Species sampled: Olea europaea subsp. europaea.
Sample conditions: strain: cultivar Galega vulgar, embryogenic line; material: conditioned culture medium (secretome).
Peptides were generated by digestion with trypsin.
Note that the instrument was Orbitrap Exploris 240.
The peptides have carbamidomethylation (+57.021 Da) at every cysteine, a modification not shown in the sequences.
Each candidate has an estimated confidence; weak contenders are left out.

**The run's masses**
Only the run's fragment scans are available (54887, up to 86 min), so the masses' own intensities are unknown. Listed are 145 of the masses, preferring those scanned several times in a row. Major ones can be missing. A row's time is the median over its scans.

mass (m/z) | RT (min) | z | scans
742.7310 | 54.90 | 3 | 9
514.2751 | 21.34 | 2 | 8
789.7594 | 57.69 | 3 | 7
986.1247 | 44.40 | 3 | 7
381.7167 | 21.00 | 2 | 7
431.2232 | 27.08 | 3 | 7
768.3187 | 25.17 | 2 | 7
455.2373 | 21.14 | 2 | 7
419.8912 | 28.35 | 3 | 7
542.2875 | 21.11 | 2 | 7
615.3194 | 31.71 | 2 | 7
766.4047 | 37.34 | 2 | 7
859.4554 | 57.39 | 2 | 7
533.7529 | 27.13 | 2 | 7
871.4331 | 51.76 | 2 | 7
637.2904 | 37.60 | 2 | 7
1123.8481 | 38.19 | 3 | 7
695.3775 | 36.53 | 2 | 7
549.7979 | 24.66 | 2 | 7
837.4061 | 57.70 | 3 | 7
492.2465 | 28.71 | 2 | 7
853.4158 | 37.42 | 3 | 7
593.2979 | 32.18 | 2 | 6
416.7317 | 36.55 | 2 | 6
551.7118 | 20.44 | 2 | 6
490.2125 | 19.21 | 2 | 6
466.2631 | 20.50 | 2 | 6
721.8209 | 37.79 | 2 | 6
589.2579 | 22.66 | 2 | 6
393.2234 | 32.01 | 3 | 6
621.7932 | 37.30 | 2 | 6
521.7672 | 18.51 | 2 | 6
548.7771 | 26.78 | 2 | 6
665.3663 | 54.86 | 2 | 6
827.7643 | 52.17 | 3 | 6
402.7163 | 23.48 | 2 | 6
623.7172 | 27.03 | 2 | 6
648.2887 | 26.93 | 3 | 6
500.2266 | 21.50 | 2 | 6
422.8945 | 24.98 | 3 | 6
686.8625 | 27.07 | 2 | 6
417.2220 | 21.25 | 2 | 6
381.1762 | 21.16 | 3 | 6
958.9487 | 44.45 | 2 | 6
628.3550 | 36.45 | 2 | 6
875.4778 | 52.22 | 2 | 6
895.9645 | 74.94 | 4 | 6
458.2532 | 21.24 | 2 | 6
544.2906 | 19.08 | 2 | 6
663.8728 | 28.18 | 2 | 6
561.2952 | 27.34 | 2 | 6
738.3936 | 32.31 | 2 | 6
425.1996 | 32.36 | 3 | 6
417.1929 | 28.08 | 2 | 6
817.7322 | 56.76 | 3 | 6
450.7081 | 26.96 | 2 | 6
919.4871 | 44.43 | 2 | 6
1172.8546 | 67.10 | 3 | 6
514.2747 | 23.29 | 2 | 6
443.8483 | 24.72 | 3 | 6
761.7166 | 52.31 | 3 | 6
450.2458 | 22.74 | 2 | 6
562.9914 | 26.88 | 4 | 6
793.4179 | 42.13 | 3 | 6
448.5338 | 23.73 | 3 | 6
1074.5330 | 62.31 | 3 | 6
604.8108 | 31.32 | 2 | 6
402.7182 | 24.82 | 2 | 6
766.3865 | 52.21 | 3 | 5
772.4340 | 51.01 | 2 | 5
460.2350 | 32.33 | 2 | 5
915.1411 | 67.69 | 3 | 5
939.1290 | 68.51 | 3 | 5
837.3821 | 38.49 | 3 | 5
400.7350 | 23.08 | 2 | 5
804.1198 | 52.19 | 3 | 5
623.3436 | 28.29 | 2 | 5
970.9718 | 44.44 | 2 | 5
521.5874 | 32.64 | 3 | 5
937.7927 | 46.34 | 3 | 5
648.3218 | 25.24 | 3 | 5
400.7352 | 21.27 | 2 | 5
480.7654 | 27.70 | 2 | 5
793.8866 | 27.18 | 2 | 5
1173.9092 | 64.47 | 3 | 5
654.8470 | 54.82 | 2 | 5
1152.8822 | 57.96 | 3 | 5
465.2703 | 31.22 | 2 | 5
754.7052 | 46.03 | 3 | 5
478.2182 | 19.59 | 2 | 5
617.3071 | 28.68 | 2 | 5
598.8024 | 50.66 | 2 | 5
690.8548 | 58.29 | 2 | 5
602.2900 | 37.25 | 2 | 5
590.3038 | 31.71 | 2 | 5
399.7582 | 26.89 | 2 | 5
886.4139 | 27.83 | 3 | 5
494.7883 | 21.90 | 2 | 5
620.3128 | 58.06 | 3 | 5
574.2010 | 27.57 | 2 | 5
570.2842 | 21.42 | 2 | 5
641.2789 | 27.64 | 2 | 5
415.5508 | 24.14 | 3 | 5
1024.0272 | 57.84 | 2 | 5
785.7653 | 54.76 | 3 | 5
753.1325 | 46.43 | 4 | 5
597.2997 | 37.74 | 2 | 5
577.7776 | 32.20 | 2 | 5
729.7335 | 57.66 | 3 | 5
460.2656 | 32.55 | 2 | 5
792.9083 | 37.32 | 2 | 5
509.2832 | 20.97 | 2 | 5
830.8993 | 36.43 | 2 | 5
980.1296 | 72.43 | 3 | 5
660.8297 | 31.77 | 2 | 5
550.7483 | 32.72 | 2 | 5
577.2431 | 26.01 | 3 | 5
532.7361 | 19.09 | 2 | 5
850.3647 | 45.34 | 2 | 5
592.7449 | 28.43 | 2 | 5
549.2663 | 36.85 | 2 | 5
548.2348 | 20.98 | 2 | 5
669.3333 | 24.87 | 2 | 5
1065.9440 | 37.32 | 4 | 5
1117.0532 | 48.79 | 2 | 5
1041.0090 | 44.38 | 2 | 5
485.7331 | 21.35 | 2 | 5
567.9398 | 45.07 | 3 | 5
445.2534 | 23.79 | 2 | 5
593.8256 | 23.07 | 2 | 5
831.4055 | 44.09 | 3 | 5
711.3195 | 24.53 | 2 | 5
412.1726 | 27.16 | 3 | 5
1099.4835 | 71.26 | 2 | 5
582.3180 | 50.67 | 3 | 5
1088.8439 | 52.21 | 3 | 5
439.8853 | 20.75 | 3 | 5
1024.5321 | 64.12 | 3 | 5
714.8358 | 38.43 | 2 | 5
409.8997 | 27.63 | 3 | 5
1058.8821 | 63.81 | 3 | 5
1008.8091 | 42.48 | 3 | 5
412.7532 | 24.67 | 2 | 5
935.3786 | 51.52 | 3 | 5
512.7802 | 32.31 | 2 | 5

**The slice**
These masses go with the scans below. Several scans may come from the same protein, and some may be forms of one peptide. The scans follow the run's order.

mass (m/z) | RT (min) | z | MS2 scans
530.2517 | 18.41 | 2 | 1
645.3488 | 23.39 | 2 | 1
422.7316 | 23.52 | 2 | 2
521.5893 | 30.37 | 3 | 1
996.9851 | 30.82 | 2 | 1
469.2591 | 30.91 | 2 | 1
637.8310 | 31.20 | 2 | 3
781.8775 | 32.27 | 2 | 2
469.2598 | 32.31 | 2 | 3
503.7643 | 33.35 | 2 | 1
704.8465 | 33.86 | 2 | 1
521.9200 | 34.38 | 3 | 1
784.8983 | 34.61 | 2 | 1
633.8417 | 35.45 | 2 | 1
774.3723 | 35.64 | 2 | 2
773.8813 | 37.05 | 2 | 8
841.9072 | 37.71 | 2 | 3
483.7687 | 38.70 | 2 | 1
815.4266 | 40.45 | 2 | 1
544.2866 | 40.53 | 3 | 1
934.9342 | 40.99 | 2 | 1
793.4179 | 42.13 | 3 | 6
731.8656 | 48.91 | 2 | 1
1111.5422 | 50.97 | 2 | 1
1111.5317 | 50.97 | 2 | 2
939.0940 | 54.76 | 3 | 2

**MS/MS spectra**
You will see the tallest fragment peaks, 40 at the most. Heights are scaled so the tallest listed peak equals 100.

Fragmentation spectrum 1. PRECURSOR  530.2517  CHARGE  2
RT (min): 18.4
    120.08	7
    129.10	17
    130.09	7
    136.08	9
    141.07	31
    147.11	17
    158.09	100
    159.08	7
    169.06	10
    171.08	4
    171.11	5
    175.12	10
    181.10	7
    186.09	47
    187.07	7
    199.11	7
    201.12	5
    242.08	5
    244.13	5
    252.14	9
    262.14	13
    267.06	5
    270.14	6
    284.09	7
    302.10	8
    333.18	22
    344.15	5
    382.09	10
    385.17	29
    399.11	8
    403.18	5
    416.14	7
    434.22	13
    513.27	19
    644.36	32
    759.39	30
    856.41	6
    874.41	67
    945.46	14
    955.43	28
Peptide candidates: {"NADDLPTADK": "99%"}
Peak annotations: 129.10 is y1-H2O, 130.09 is y1-NH3, 147.11 is y1, 158.09 is a2, 159.08 is int. AD-CO, 169.06 is b2-NH3, 171.11 is int. PT-CO, 181.10 is int. PT-H2O, 186.09 is b2, 187.07 is int. AD, 199.11 is int. PT, 244.13 is y2-H2O, 252.14 is int. PTA-H2O, 262.14 is y2, 270.14 is int. PTA, 284.09 is b3-NH3, 302.10 is int. ADD, 333.18 is y3, 344.15 is int. DDL, 385.17 is int. PTAD, 399.11 is b4-NH3, 416.14 is b4, 434.22 is y4, 513.27 is y5-H2O, 644.36 is y6, 759.39 is y7, 856.41 is y8-H2O, 874.41 is y8, 945.46 is y9

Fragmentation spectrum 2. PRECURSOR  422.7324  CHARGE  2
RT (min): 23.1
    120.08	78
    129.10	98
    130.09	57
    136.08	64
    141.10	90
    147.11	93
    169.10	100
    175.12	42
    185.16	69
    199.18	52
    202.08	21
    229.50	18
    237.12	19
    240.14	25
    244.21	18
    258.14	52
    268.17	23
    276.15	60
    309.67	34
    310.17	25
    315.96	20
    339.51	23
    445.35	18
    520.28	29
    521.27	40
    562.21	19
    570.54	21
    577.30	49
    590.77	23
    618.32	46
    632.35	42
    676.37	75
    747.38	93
Peptide candidates: {"PAVGPFEK": "99%"}
Peak annotations: 120.08 is imm. F, 129.10 is y1-H2O, 130.09 is y1-NH3, 141.10 is a2, 147.11 is y1, 169.10 is b2, 258.14 is y2-H2O, 268.17 is b3, 276.15 is y2, 520.28 is y4, 577.30 is y5, 676.37 is y6

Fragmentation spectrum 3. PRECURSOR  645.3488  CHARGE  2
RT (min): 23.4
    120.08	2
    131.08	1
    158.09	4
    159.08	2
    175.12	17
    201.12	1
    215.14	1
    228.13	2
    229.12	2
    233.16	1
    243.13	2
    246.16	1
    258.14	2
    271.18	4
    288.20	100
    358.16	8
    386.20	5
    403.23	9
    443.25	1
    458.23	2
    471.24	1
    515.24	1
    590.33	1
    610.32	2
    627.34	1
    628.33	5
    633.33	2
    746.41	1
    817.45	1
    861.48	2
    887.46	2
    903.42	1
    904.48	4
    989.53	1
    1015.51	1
Peptide candidates: {"SAVQSAISK[Carbamyl]EAR": "80%"}
Peak annotations: 131.08 is a2, 158.09 is y1-NH3, 159.08 is b2, 175.12 is y1, 246.16 is y2, 258.14 is b3, 386.20 is b4, 633.33 is y5, 746.41 is y6, 817.45 is y7, 887.46 is y8-NH3, 904.48 is y8, 1015.51 is y9-NH3

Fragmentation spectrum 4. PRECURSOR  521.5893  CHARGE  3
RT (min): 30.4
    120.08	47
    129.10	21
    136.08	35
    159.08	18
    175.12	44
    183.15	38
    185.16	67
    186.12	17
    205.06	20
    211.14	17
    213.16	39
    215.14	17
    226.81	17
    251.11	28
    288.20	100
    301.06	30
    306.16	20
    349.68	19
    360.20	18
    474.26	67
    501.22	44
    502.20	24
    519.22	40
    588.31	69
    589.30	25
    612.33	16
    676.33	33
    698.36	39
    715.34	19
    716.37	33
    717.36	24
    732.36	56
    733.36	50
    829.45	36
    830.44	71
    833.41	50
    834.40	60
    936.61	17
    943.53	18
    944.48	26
Peptide candidates: {"M[Oxidation]GDISPLTGSNGEIR": "99%"}
Peak annotations: 175.12 is y1, 205.06 is b2, 288.20 is y2, 474.26 is y4, 502.20 is b5-H2O, 588.31 is y5, 715.34 is y7-NH3, 732.36 is y7, 833.41 is y8

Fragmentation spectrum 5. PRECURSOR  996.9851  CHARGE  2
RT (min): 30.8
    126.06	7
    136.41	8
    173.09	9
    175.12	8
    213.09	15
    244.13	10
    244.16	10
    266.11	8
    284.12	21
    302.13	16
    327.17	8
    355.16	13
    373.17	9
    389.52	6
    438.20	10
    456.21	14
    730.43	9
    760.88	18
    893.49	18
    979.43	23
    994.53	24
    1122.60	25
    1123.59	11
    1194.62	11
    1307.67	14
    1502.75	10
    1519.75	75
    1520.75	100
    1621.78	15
Peptide candidates: {"ETAATPDNAQTYNTNLIR": "99%"}
Peak annotations: 173.09 is int. TA, 175.12 is y1, 213.09 is b2-H2O, 244.13 is int. TAA, 284.12 is b3-H2O, 302.13 is b3, 355.16 is b4-H2O, 373.17 is b4, 456.21 is b5-H2O, 730.43 is y6, 893.49 is y7, 994.53 is y8, 1122.60 is y9, 1307.67 is y11, 1519.75 is y13, 1520.75 is y13 13C

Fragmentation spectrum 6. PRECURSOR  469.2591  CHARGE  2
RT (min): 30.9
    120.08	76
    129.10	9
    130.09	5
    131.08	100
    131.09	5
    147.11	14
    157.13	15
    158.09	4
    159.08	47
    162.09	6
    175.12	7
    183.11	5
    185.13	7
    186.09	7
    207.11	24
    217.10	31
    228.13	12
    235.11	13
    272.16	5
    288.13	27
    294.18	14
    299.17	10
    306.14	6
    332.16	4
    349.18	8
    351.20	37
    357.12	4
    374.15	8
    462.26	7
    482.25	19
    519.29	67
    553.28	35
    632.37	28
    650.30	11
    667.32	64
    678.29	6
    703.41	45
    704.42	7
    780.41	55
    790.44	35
Peptide candidates: {"FSALGLSSR": "99%"}
Peak annotations: 120.08 is imm. F, 131.08 is int. SA-CO, 157.13 is int. AL-CO, 158.09 is y1-NH3, 159.08 is int. SA, 175.12 is y1, 185.13 is int. AL, 207.11 is a2, 217.10 is b2-H2O, 235.11 is b2, 272.16 is int. SAL, 288.13 is b3-H2O, 306.14 is b3, 332.16 is y3-NH3, 349.18 is y3, 462.26 is y4, 519.29 is y5, 632.37 is y6, 703.41 is y7, 790.44 is y8

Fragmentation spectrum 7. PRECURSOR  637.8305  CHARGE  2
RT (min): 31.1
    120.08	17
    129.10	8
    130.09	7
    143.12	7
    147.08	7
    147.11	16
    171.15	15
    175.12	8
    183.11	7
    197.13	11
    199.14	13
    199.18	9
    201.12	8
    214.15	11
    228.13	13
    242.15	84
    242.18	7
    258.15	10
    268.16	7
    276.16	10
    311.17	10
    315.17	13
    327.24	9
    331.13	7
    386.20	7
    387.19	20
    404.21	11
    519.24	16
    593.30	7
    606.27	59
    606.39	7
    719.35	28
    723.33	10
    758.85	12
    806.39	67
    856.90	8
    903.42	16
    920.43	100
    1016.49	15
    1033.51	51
Peptide candidates: {"AGILNSLSDQEK": "99%"}
Peak annotations: 129.10 is y1-H2O, 130.09 is y1-NH3, 147.11 is y1, 183.11 is int. SL-H2O, 201.12 is int. SL, 214.15 is a3, 228.13 is int. LN, 242.15 is b3, 258.15 is y2-H2O, 276.16 is y2, 315.17 is int. LNS, 331.13 is int. SDQ, 386.20 is y3-H2O, 387.19 is y3-NH3, 404.21 is y3, 519.24 is y4, 606.27 is y5, 719.35 is y6, 806.39 is y7, 920.43 is y8, 1016.49 is y9-NH3, 1033.51 is y9

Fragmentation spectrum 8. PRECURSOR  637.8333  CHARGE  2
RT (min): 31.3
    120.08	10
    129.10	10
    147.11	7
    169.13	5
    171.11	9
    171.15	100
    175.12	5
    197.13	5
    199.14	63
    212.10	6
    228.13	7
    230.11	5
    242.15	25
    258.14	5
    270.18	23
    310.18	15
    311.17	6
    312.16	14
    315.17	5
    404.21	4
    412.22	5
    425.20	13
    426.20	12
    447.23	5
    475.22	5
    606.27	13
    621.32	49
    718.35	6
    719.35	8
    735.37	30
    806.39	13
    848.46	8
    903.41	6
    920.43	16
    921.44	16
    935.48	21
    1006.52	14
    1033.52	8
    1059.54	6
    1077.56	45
The same precursor as scan 7 and at about the same time. Recurring here: that scan's b3, y1, y3, y5, y6, y7, y8 and y9.
Peptide candidates: {"AGILNSLSDQEK": "99%"}
Peak annotations: 129.10 is y1-H2O, 147.11 is y1, 242.15 is b3, 258.14 is y2-H2O, 404.21 is y3, 606.27 is y5, 719.35 is y6, 806.39 is y7, 903.41 is y8-NH3, 920.43 is y8, 921.44 is y8 13C, 1033.52 is y9

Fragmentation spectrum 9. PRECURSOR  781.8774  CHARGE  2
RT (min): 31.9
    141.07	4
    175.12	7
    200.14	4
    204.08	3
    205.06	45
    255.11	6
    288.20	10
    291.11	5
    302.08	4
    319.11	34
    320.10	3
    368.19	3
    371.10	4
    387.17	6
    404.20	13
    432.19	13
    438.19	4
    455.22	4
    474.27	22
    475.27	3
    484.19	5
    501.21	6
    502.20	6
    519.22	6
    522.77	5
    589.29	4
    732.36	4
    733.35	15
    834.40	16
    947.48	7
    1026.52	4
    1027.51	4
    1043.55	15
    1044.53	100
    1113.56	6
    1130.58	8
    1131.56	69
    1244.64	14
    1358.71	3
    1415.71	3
Same neutral mass as scan 4, in a different charge state. Shared peaks include scan 4's b2, y1, y2, y4 and y7.
Peptide candidates: {"M[Oxidation]GDISPLTGSNGEIR": "99%"}
Peak annotations: 141.07 is b2-CH4SO, 175.12 is y1, 205.06 is b2, 288.20 is y2, 302.08 is b3-H2O, 474.27 is y4, 502.20 is b5-H2O, 732.36 is y7, 1026.52 is y10-NH3, 1043.55 is y10, 1113.56 is y11-NH3, 1130.58 is y11, 1358.71 is y13, 1415.71 is y14

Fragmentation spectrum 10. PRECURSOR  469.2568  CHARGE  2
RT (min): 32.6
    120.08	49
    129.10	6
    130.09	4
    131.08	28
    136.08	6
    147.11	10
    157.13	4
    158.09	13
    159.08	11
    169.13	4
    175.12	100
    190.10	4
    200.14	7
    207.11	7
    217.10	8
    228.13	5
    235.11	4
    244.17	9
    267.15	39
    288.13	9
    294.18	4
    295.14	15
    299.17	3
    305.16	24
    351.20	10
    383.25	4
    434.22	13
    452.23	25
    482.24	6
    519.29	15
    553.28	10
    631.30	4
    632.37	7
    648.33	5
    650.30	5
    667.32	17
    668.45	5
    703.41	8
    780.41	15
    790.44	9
The same precursor as scan 6, but 2 min later. Shared peaks include that scan's b2, y1, y5, y6, y7 and y8.
Peptide candidates: {"FSALGLSSR": "99%"}
Peak annotations: 120.08 is imm. F, 131.08 is int. SA-CO, 158.09 is y1-NH3, 159.08 is int. SA, 175.12 is y1, 207.11 is a2, 217.10 is b2-H2O, 235.11 is b2, 288.13 is b3-H2O, 519.29 is y5, 632.37 is y6, 703.41 is y7, 790.44 is y8

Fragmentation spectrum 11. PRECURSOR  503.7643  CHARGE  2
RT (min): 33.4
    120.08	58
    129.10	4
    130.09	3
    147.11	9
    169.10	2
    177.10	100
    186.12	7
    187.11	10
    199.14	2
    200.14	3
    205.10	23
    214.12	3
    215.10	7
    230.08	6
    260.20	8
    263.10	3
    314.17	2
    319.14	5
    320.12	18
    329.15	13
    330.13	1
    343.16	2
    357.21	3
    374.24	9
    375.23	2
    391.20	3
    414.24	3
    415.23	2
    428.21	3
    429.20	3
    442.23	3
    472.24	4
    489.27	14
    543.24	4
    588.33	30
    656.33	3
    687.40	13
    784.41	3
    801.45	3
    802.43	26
Peptide candidates: {"GFDVVDNIK": "99%"}
Peak annotations: 120.08 is imm. F, 129.10 is y1-H2O, 130.09 is y1-NH3, 147.11 is y1, 177.10 is a2, 187.11 is int. DV-CO, 199.14 is int. VV, 205.10 is b2, 215.10 is int. DV, 230.08 is int. DN, 260.20 is y2, 263.10 is int. FD, 314.17 is int. DVV, 320.12 is b3, 329.15 is int. VDN, 343.16 is int. DNI, 357.21 is y3-NH3, 374.24 is y3, 428.21 is int. VVDN, 442.23 is int. VDNI, 472.24 is y4-NH3, 489.27 is y4, 588.33 is y5, 687.40 is y6, 784.41 is y7-H2O, 802.43 is y7

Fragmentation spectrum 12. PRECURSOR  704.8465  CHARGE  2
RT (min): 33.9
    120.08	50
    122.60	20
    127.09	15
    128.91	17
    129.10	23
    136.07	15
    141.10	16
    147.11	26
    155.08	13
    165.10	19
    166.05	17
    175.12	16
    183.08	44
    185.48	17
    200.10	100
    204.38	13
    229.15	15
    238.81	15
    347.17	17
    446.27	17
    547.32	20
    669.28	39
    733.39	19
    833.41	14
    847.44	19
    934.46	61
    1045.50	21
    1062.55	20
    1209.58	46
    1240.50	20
Peptide candidates: {"AQFQSNADTWLK": "99%"}
Peak annotations: 120.08 is imm. F, 129.10 is y1-H2O, 147.11 is y1, 183.08 is b2-NH3, 200.10 is b2, 347.17 is b3, 446.27 is y3, 547.32 is y4, 733.39 is y6, 847.44 is y7, 934.46 is y8, 1045.50 is y9-NH3, 1209.58 is y10

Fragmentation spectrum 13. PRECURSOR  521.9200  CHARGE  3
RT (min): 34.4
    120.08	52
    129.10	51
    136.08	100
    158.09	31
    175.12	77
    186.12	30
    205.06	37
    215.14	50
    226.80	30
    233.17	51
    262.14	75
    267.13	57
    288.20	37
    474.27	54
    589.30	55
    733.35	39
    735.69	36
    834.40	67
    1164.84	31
Compared with scan 4, the neutral mass is about 0.99 Da heavier. Recurring here: scan 4's b2, y1, y2 and y4. Shifted by that mass: that scan's y5 to 589.30, y7 to 733.35, y8 to 834.40.
Peptide candidates: {"M[Oxidation]GDISPLTGSN[Deamidated]GEIR": "98%"}
Peak annotations: 158.09 is y1-NH3, 175.12 is y1, 205.06 is b2, 215.14 is int. LT, 288.20 is y2, 474.27 is y4, 589.30 is y5, 733.35 is y7, 834.40 is y8

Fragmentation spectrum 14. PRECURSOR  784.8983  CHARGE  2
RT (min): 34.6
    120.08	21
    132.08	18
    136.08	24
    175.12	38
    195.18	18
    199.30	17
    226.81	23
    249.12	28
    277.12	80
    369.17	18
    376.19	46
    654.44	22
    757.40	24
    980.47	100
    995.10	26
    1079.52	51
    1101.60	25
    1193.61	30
Peptide candidates: {"EFVIVGGGNSAGYAAR as its M+1 isotope": "90%"}
Peak annotations: 120.08 is imm. F, 136.08 is imm. Y, 175.12 is y1, 249.12 is a2, 277.12 is b2, 376.19 is b3, 980.47 is y11, 1079.52 is y12

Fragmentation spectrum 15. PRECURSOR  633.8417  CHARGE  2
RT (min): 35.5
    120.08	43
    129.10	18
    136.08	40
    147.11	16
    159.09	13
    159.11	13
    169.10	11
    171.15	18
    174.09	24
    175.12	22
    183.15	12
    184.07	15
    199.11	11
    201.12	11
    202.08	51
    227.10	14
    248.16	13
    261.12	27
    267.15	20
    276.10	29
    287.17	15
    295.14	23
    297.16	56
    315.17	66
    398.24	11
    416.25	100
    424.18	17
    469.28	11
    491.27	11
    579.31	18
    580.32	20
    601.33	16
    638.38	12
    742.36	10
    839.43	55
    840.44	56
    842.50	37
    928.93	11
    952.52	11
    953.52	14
Peptide candidates: {"NSILPYYPATK": "99%"}
Peak annotations: 129.10 is y1-H2O, 136.08 is imm. Y, 147.11 is y1, 169.10 is int. PA, 174.09 is a2, 184.07 is b2-H2O, 201.12 is int. SI, 202.08 is b2, 248.16 is y2, 261.12 is int. PY, 287.17 is a3, 297.16 is b3-H2O, 315.17 is b3, 398.24 is y4-H2O, 416.25 is y4, 424.18 is int. PYY, 579.31 is y5, 839.43 is y7, 840.44 is y7 13C, 952.52 is y8

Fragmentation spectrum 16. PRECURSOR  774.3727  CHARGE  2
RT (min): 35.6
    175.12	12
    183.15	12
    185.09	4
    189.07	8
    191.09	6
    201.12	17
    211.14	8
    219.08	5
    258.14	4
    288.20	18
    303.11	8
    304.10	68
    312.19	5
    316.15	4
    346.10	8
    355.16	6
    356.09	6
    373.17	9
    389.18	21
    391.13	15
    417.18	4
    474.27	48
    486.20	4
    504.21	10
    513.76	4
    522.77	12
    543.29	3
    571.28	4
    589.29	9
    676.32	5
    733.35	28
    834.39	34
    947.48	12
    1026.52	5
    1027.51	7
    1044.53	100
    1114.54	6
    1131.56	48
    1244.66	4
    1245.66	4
Against scan 13, the neutral mass is about 16.01 Da lighter. The peaks in common include that scan's y1, y2, y4, y5, y7 and y8.
Peptide candidates: {"MGDISPLTGSN[Deamidated]GEIR": "99%"}
Peak annotations: 175.12 is y1, 183.15 is int. PL-CO, 185.09 is int. SP, 189.07 is b2, 201.12 is int. IS, 211.14 is int. PL, 288.20 is y2, 304.10 is b3, 312.19 is int. PLT, 316.15 is int. DIS, 373.17 is int. GDIS, 389.18 is a4, 417.18 is b4, 474.27 is y4, 486.20 is b5-H2O, 504.21 is b5, 513.76 is y10-H2O²⁺, 522.77 is y10²⁺, 571.28 is y5-H2O, 589.29 is y5, 676.32 is y6, 733.35 is y7, 834.39 is y8, 947.48 is y9, 1026.52 is y10-H2O, 1027.51 is y10-NH3, 1044.53 is y10, 1114.54 is y11-NH3, 1131.56 is y11, 1244.66 is y12, 1245.66 is y12 13C

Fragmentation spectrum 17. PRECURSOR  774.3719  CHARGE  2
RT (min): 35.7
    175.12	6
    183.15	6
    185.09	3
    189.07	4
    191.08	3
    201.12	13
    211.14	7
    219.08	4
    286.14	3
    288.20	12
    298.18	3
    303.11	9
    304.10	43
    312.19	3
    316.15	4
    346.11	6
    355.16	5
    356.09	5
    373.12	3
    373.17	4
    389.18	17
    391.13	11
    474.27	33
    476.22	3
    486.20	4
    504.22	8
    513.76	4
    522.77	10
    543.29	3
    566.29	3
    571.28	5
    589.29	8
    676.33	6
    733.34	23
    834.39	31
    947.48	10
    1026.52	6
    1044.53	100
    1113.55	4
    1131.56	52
Same precursor as scan 16 and at about the same time. Shared peaks include scan 16's y5, y6, y7, y8, y9, y10, y10²⁺ and y11.
Peptide candidates: {"MGDISPLTGSN[Deamidated]GEIR": "99%"}
Peak annotations: 175.12 is y1, 183.15 is int. PL-CO, 185.09 is int. SP, 189.07 is b2, 201.12 is int. IS, 211.14 is int. PL, 286.14 is int. GDI, 288.20 is y2, 298.18 is int. ISP, 304.10 is b3, 312.19 is int. PLT, 316.15 is int. DIS, 373.17 is int. GDIS, 474.27 is y4, 486.20 is b5-H2O, 504.22 is b5, 513.76 is y10-H2O²⁺, 522.77 is y10²⁺, 566.29 is y11²⁺, 571.28 is y5-H2O, 589.29 is y5, 676.33 is y6, 733.34 is y7, 834.39 is y8, 947.48 is y9, 1026.52 is y10-H2O, 1044.53 is y10, 1113.55 is y11-H2O, 1131.56 is y11

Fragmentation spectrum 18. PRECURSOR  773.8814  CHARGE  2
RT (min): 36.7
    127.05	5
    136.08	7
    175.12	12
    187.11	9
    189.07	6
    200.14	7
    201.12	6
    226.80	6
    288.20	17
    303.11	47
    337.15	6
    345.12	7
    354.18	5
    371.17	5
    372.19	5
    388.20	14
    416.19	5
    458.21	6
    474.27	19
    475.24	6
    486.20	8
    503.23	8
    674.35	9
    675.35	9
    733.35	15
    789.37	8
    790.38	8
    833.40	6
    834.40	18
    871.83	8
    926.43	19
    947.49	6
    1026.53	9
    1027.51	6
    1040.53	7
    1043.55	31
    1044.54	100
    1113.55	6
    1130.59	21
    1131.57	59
Against scan 17, the neutral mass is about 0.98 Da lighter. The peaks in common include scan 17's b2, y1, y2 and y4. Moved by the same mass: that scan's y6 to 675.35, y8 to 833.40, y10 to 1043.55, y11 to 1130.59.
Peptide candidates: {"MGDISPLTGSNGEIR": "99%"}
Peak annotations: 175.12 is y1, 189.07 is b2, 288.20 is y2, 474.27 is y4, 486.20 is b5-H2O, 675.35 is y6, 833.40 is y8, 1026.53 is y10-NH3, 1043.55 is y10, 1113.55 is y11-NH3, 1130.59 is y11

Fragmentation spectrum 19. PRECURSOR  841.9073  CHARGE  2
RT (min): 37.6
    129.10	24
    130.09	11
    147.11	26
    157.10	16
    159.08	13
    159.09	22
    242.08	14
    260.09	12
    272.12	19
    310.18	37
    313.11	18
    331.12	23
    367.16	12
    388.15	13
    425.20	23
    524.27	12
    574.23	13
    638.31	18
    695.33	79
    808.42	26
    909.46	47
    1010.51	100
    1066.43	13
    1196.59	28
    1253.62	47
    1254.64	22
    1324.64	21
Peptide candidates: {"VGDSAGWTTIGNVDYK": "99%"}
Peak annotations: 129.10 is a2, 130.09 is y1-NH3, 147.11 is y1, 157.10 is b2, 159.08 is int. SA, 159.09 is imm. W, 242.08 is int. GDS-H2O, 260.09 is int. GDS, 272.12 is b3, 310.18 is y2, 331.12 is int. GDSA, 425.20 is y3, 524.27 is y4, 638.31 is y5, 695.33 is y6, 808.42 is y7, 909.46 is y8, 1010.51 is y9, 1196.59 is y10, 1253.62 is y11, 1324.64 is y12

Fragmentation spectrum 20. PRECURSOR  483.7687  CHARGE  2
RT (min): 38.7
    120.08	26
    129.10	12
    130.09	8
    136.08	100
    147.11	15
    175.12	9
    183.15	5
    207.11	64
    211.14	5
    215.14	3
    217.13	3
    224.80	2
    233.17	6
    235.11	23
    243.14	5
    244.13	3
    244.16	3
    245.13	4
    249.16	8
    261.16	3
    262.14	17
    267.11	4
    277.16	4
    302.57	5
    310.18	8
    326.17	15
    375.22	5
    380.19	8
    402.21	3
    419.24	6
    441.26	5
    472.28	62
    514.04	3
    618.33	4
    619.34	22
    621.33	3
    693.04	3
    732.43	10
Peptide candidates: {"AYLFPLDK": "99%"}
Peak annotations: 120.08 is imm. F, 129.10 is y1-H2O, 130.09 is y1-NH3, 136.08 is imm. Y, 147.11 is y1, 183.15 is int. PL-CO, 207.11 is a2, 211.14 is int. PL, 217.13 is int. FP-CO, 233.17 is int. LF-CO, 235.11 is b2, 244.13 is y2-H2O, 245.13 is int. FP, 261.16 is int. LF, 262.14 is y2, 310.18 is y5²⁺, 326.17 is int. PLD, 375.22 is y3, 472.28 is y4, 619.34 is y5, 732.43 is y6

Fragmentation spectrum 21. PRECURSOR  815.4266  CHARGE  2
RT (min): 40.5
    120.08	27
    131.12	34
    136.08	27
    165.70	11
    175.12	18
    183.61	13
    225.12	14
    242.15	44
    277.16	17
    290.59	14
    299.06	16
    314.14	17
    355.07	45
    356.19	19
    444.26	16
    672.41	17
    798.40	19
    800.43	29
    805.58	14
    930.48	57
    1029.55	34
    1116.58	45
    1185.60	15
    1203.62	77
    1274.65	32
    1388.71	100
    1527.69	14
Peptide candidates: {"LQNASSVEEALEIAR": "99%"}
Peak annotations: 175.12 is y1, 225.12 is b2-NH3, 242.15 is b2, 314.14 is int. QNA, 356.19 is b3, 672.41 is y6, 930.48 is y8, 1029.55 is y9, 1116.58 is y10, 1185.60 is y11-H2O, 1203.62 is y11, 1274.65 is y12, 1388.71 is y13

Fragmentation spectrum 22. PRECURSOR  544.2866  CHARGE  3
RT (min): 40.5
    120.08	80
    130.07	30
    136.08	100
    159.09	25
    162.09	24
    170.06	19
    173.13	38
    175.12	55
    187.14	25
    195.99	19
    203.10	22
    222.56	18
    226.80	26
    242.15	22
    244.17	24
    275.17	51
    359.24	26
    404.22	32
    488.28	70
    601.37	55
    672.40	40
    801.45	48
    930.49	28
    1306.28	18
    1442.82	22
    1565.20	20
Peptide candidates: {"LQNASSVEEALEIAR as its M+1 isotope": "95%"}
Peak annotations: 175.12 is y1, 242.15 is b2, 359.24 is y3, 488.28 is y4, 601.37 is y5, 672.40 is y6, 801.45 is y7, 930.49 is y8

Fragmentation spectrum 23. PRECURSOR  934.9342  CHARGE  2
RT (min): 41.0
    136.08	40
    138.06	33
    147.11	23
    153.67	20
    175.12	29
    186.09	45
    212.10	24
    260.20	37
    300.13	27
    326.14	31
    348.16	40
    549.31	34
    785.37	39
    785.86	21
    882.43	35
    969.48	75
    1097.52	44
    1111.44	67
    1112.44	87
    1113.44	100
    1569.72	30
Peptide candidates: {"ANNPNNFQSDFASAMIK": "99%"}
Peak annotations: 147.11 is y1, 186.09 is b2, 212.10 is int. NP, 260.20 is y2, 300.13 is b3, 326.14 is int. NNP, 549.31 is y5, 785.37 is y14²⁺, 882.43 is y8, 969.48 is y9, 1097.52 is y10, 1569.72 is y14

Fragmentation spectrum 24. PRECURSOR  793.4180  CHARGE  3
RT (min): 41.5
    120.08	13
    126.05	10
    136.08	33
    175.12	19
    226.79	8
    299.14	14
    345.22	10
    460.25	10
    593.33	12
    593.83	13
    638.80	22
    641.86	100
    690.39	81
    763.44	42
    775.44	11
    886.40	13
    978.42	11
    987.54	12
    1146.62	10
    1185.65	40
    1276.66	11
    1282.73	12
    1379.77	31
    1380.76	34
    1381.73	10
Peptide candidates: {"TASQAAANNGIPPPTSNLNALISR": "90%"}
Peak annotations: 175.12 is y1, 593.33 is y11²⁺, 593.83 is y11²⁺ 13C, 641.86 is y12²⁺, 690.39 is y13²⁺, 775.44 is y15²⁺, 886.40 is b10, 987.54 is y9, 1185.65 is y11, 1282.73 is y12, 1379.77 is y13

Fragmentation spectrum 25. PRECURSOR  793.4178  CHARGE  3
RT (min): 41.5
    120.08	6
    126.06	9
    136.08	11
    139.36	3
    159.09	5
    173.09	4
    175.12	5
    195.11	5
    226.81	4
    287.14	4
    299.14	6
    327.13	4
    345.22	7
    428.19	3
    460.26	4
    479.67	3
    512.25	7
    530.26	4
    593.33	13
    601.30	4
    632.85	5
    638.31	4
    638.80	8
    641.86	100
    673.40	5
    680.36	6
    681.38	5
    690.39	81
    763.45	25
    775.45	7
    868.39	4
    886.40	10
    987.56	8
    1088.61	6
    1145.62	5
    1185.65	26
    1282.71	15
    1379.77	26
The same precursor as scan 24 and at about the same time. The peaks in common include scan 24's y9, y11, y11²⁺, y12, y12²⁺, y13, y13²⁺ and y15²⁺.
Peptide candidates: {"TASQAAANNGIPPPTSNLNALISR": "99%"}
Peak annotations: 173.09 is b2, 175.12 is y1, 195.11 is int. PP, 287.14 is int. ASQ, 512.25 is b6-H2O, 530.26 is b6, 593.33 is y11²⁺, 601.30 is b7, 632.85 is y12-H2O²⁺, 641.86 is y12²⁺, 673.40 is y6, 681.38 is y13-H2O²⁺, 690.39 is y13²⁺, 775.45 is y15²⁺, 868.39 is b10-H2O, 886.40 is b10, 987.56 is y9, 1088.61 is y10, 1185.65 is y11, 1282.71 is y12, 1379.77 is y13

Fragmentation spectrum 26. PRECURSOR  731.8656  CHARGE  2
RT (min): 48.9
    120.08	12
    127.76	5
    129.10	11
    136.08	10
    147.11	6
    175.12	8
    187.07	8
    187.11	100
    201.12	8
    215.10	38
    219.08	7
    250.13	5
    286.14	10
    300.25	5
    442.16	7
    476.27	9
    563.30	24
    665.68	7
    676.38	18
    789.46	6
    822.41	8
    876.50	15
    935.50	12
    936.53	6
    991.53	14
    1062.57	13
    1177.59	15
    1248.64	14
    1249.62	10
Peptide candidates: {"DVADADSLISSLEK": "99%"}
Peak annotations: 129.10 is y1-H2O, 147.11 is y1, 187.07 is int. AD, 187.11 is a2, 201.12 is int. SL, 215.10 is b2, 286.14 is b3, 476.27 is y4, 563.30 is y5, 676.38 is y6, 789.46 is y7, 876.50 is y8, 991.53 is y9, 1062.57 is y10, 1177.59 is y11, 1248.64 is y12

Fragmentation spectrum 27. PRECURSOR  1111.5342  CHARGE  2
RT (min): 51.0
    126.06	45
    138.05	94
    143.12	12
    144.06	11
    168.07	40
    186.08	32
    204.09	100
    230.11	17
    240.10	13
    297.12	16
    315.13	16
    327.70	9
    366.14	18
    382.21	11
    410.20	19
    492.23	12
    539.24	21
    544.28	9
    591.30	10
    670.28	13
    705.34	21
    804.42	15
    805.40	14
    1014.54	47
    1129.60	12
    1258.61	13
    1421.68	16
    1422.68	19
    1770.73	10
Peptide candidates: {"EQGIEMLYEDPIVNVDTEK": "99%"}
Peak annotations: 230.11 is a2, 240.10 is b2-H2O, 297.12 is b3-H2O, 315.13 is b3, 410.20 is b4-H2O, 492.23 is y4, 539.24 is b5-H2O, 591.30 is y5, 670.28 is b6-H2O, 705.34 is y6, 804.42 is y7, 1014.54 is y9, 1129.60 is y10, 1258.61 is y11, 1421.68 is y12, 1422.68 is y12 13C

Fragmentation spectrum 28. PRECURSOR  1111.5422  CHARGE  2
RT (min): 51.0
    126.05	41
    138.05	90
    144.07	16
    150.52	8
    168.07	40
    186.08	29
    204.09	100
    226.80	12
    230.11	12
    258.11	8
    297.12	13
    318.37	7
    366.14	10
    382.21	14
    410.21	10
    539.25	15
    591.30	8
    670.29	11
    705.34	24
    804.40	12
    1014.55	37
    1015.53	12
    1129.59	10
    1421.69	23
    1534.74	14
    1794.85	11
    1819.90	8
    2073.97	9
The same precursor as scan 27 and at about the same time. Recurring here: scan 27's y5, y6, y7, y9, y10 and y12.
Peptide candidates: {"EQGIEMLYEDPIVNVDTEK": "90%"}
Peak annotations: 230.11 is a2, 258.11 is b2, 297.12 is b3-H2O, 410.21 is b4-H2O, 539.25 is b5-H2O, 591.30 is y5, 670.29 is b6-H2O, 705.34 is y6, 804.40 is y7, 1014.55 is y9, 1129.59 is y10, 1421.69 is y12, 1534.74 is y13, 1794.85 is y15

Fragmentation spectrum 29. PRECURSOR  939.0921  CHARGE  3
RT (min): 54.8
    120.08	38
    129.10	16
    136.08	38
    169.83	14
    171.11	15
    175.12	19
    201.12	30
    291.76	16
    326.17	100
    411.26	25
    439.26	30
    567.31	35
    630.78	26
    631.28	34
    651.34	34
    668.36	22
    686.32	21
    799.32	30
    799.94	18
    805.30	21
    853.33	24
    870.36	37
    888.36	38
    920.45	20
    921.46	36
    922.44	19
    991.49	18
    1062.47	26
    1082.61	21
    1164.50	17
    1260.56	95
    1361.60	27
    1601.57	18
Peptide candidates: {"ASGSGDNN[Deamidated]LAPLDLQTPTNFDNDYFK": "25%", "ASGSGDN[Deamidated]NLAPLDLQTPTNFDNDYFK": "25%"}
Peak annotations (top candidate): 120.08 is imm. F, 129.10 is y1-H2O, 136.08 is imm. Y, 326.17 is int. PLD, 439.26 is int. PLDL, 567.31 is int. PLDLQ, 630.78 is y10²⁺, 631.28 is y10²⁺ 13C, 668.36 is int. PLDLQT, 686.32 is y5, 799.32 is b9-H2O, 870.36 is b10-H2O, 888.36 is b10, 1062.47 is y8, 1260.56 is y10, 1361.60 is y11

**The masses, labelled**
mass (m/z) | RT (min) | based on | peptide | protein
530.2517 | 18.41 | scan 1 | NADDLPTADK | glucan endo-1,3-beta-D-glucosidase (A0A8S0PFB1)
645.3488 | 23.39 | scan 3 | SAVQSAISK[Carbamyl]EAR (uncertain) | Peroxidase (A0A8S0VKP1), if the peptide is right
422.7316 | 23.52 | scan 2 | PAVGPFEK | monodehydroascorbate reductase (NADH) (A0A8S0U2B1)
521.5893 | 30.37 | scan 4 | M[Oxidation]GDISPLTGSNGEIR | Peroxidase (A0A8S0VKP1)
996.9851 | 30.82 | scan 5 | ETAATPDNAQTYNTNLIR | glucan endo-1,3-beta-D-glucosidase (A0A8S0PFB1)
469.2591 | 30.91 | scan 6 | FSALGLSSR | Peroxidase (A0A8S0VKP1)
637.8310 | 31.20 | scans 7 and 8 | AGILNSLSDQEK | FAS1 domain-containing protein (A0A8S0SC78)
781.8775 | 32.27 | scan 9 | M[Oxidation]GDISPLTGSNGEIR | Peroxidase (A0A8S0VKP1)
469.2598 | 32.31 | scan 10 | FSALGLSSR | Peroxidase (A0A8S0VKP1)
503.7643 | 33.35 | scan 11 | GFDVVDNIK | Peroxidase (A0A8S0VKP1)
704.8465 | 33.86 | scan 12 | AQFQSNADTWLK | glucan endo-1,3-beta-D-glucosidase (A0A8S0PFB1)
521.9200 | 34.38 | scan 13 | M[Oxidation]GDISPLTGSN[Deamidated]GEIR | Peroxidase (A0A8S0VKP1)
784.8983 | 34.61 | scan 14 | EFVIVGGGNSAGYAAR as its M+1 isotope | monodehydroascorbate reductase (NADH) (A0A8S0U2B1)
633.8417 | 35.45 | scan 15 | NSILPYYPATK | glucan endo-1,3-beta-D-glucosidase (A0A8S0PFB1)
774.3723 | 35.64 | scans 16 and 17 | MGDISPLTGSN[Deamidated]GEIR | Peroxidase (A0A8S0VKP1)
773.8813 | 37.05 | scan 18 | MGDISPLTGSNGEIR | Peroxidase (A0A8S0VKP1)
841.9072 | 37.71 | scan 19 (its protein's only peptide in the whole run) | VGDSAGWTTIGNVDYK | Mavicyanin-like (A0A8S0T7T4) (rests on one peptide)
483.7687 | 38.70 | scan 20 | AYLFPLDK | monodehydroascorbate reductase (NADH) (A0A8S0U2B1)
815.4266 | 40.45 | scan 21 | LQNASSVEEALEIAR | monodehydroascorbate reductase (NADH) (A0A8S0U2B1)
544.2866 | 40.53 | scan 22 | LQNASSVEEALEIAR as its M+1 isotope | monodehydroascorbate reductase (NADH) (A0A8S0U2B1)
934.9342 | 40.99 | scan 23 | ANNPNNFQSDFASAMIK | Peroxidase (A0A8S0VKP1)
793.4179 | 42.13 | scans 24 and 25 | TASQAAANNGIPPPTSNLNALISR | Peroxidase (A0A8S0VKP1)
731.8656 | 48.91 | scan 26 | DVADADSLISSLEK | monodehydroascorbate reductase (NADH) (A0A8S0U2B1)
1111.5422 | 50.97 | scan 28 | EQGIEMLYEDPIVNVDTEK | monodehydroascorbate reductase (NADH) (A0A8S0U2B1)
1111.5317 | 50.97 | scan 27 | EQGIEMLYEDPIVNVDTEK | monodehydroascorbate reductase (NADH) (A0A8S0U2B1)
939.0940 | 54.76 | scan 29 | ASGSGDNN[Deamidated]LAPLDLQTPTNFDNDYFK (only a guess) | Peroxidase (A0A8S0VKP1), if the peptide is right

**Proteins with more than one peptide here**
- Scans 1, 5, 12 and 15: 4 peptides of glucan endo-1,3-beta-D-glucosidase (OLEA9_A082928, A0A8S0PFB1). These scans cover residues 33-42, 88-110 and 274-291 of its 493 residues.
- Scans 2, 14, 20, 21, 22, 26, 27 and 28: 6 peptides of monodehydroascorbate reductase (NADH) (OLEA9_A103723, A0A8S0U2B1). These scans cover residues 68-83, 114-121, 147-165, 208-221, 322-329 and 480-494 of its 503 residues.
- Scans 4, 6, 9, 10, 11, 13, 16, 17, 18, 23, 24 and 25: 5 peptides of Peroxidase (OLEA9_A077409, A0A8S0VKP1). These scans cover residues 98-106, 150-182 and 331-362 of its 369 residues. Scans 3 and 29 may belong here too.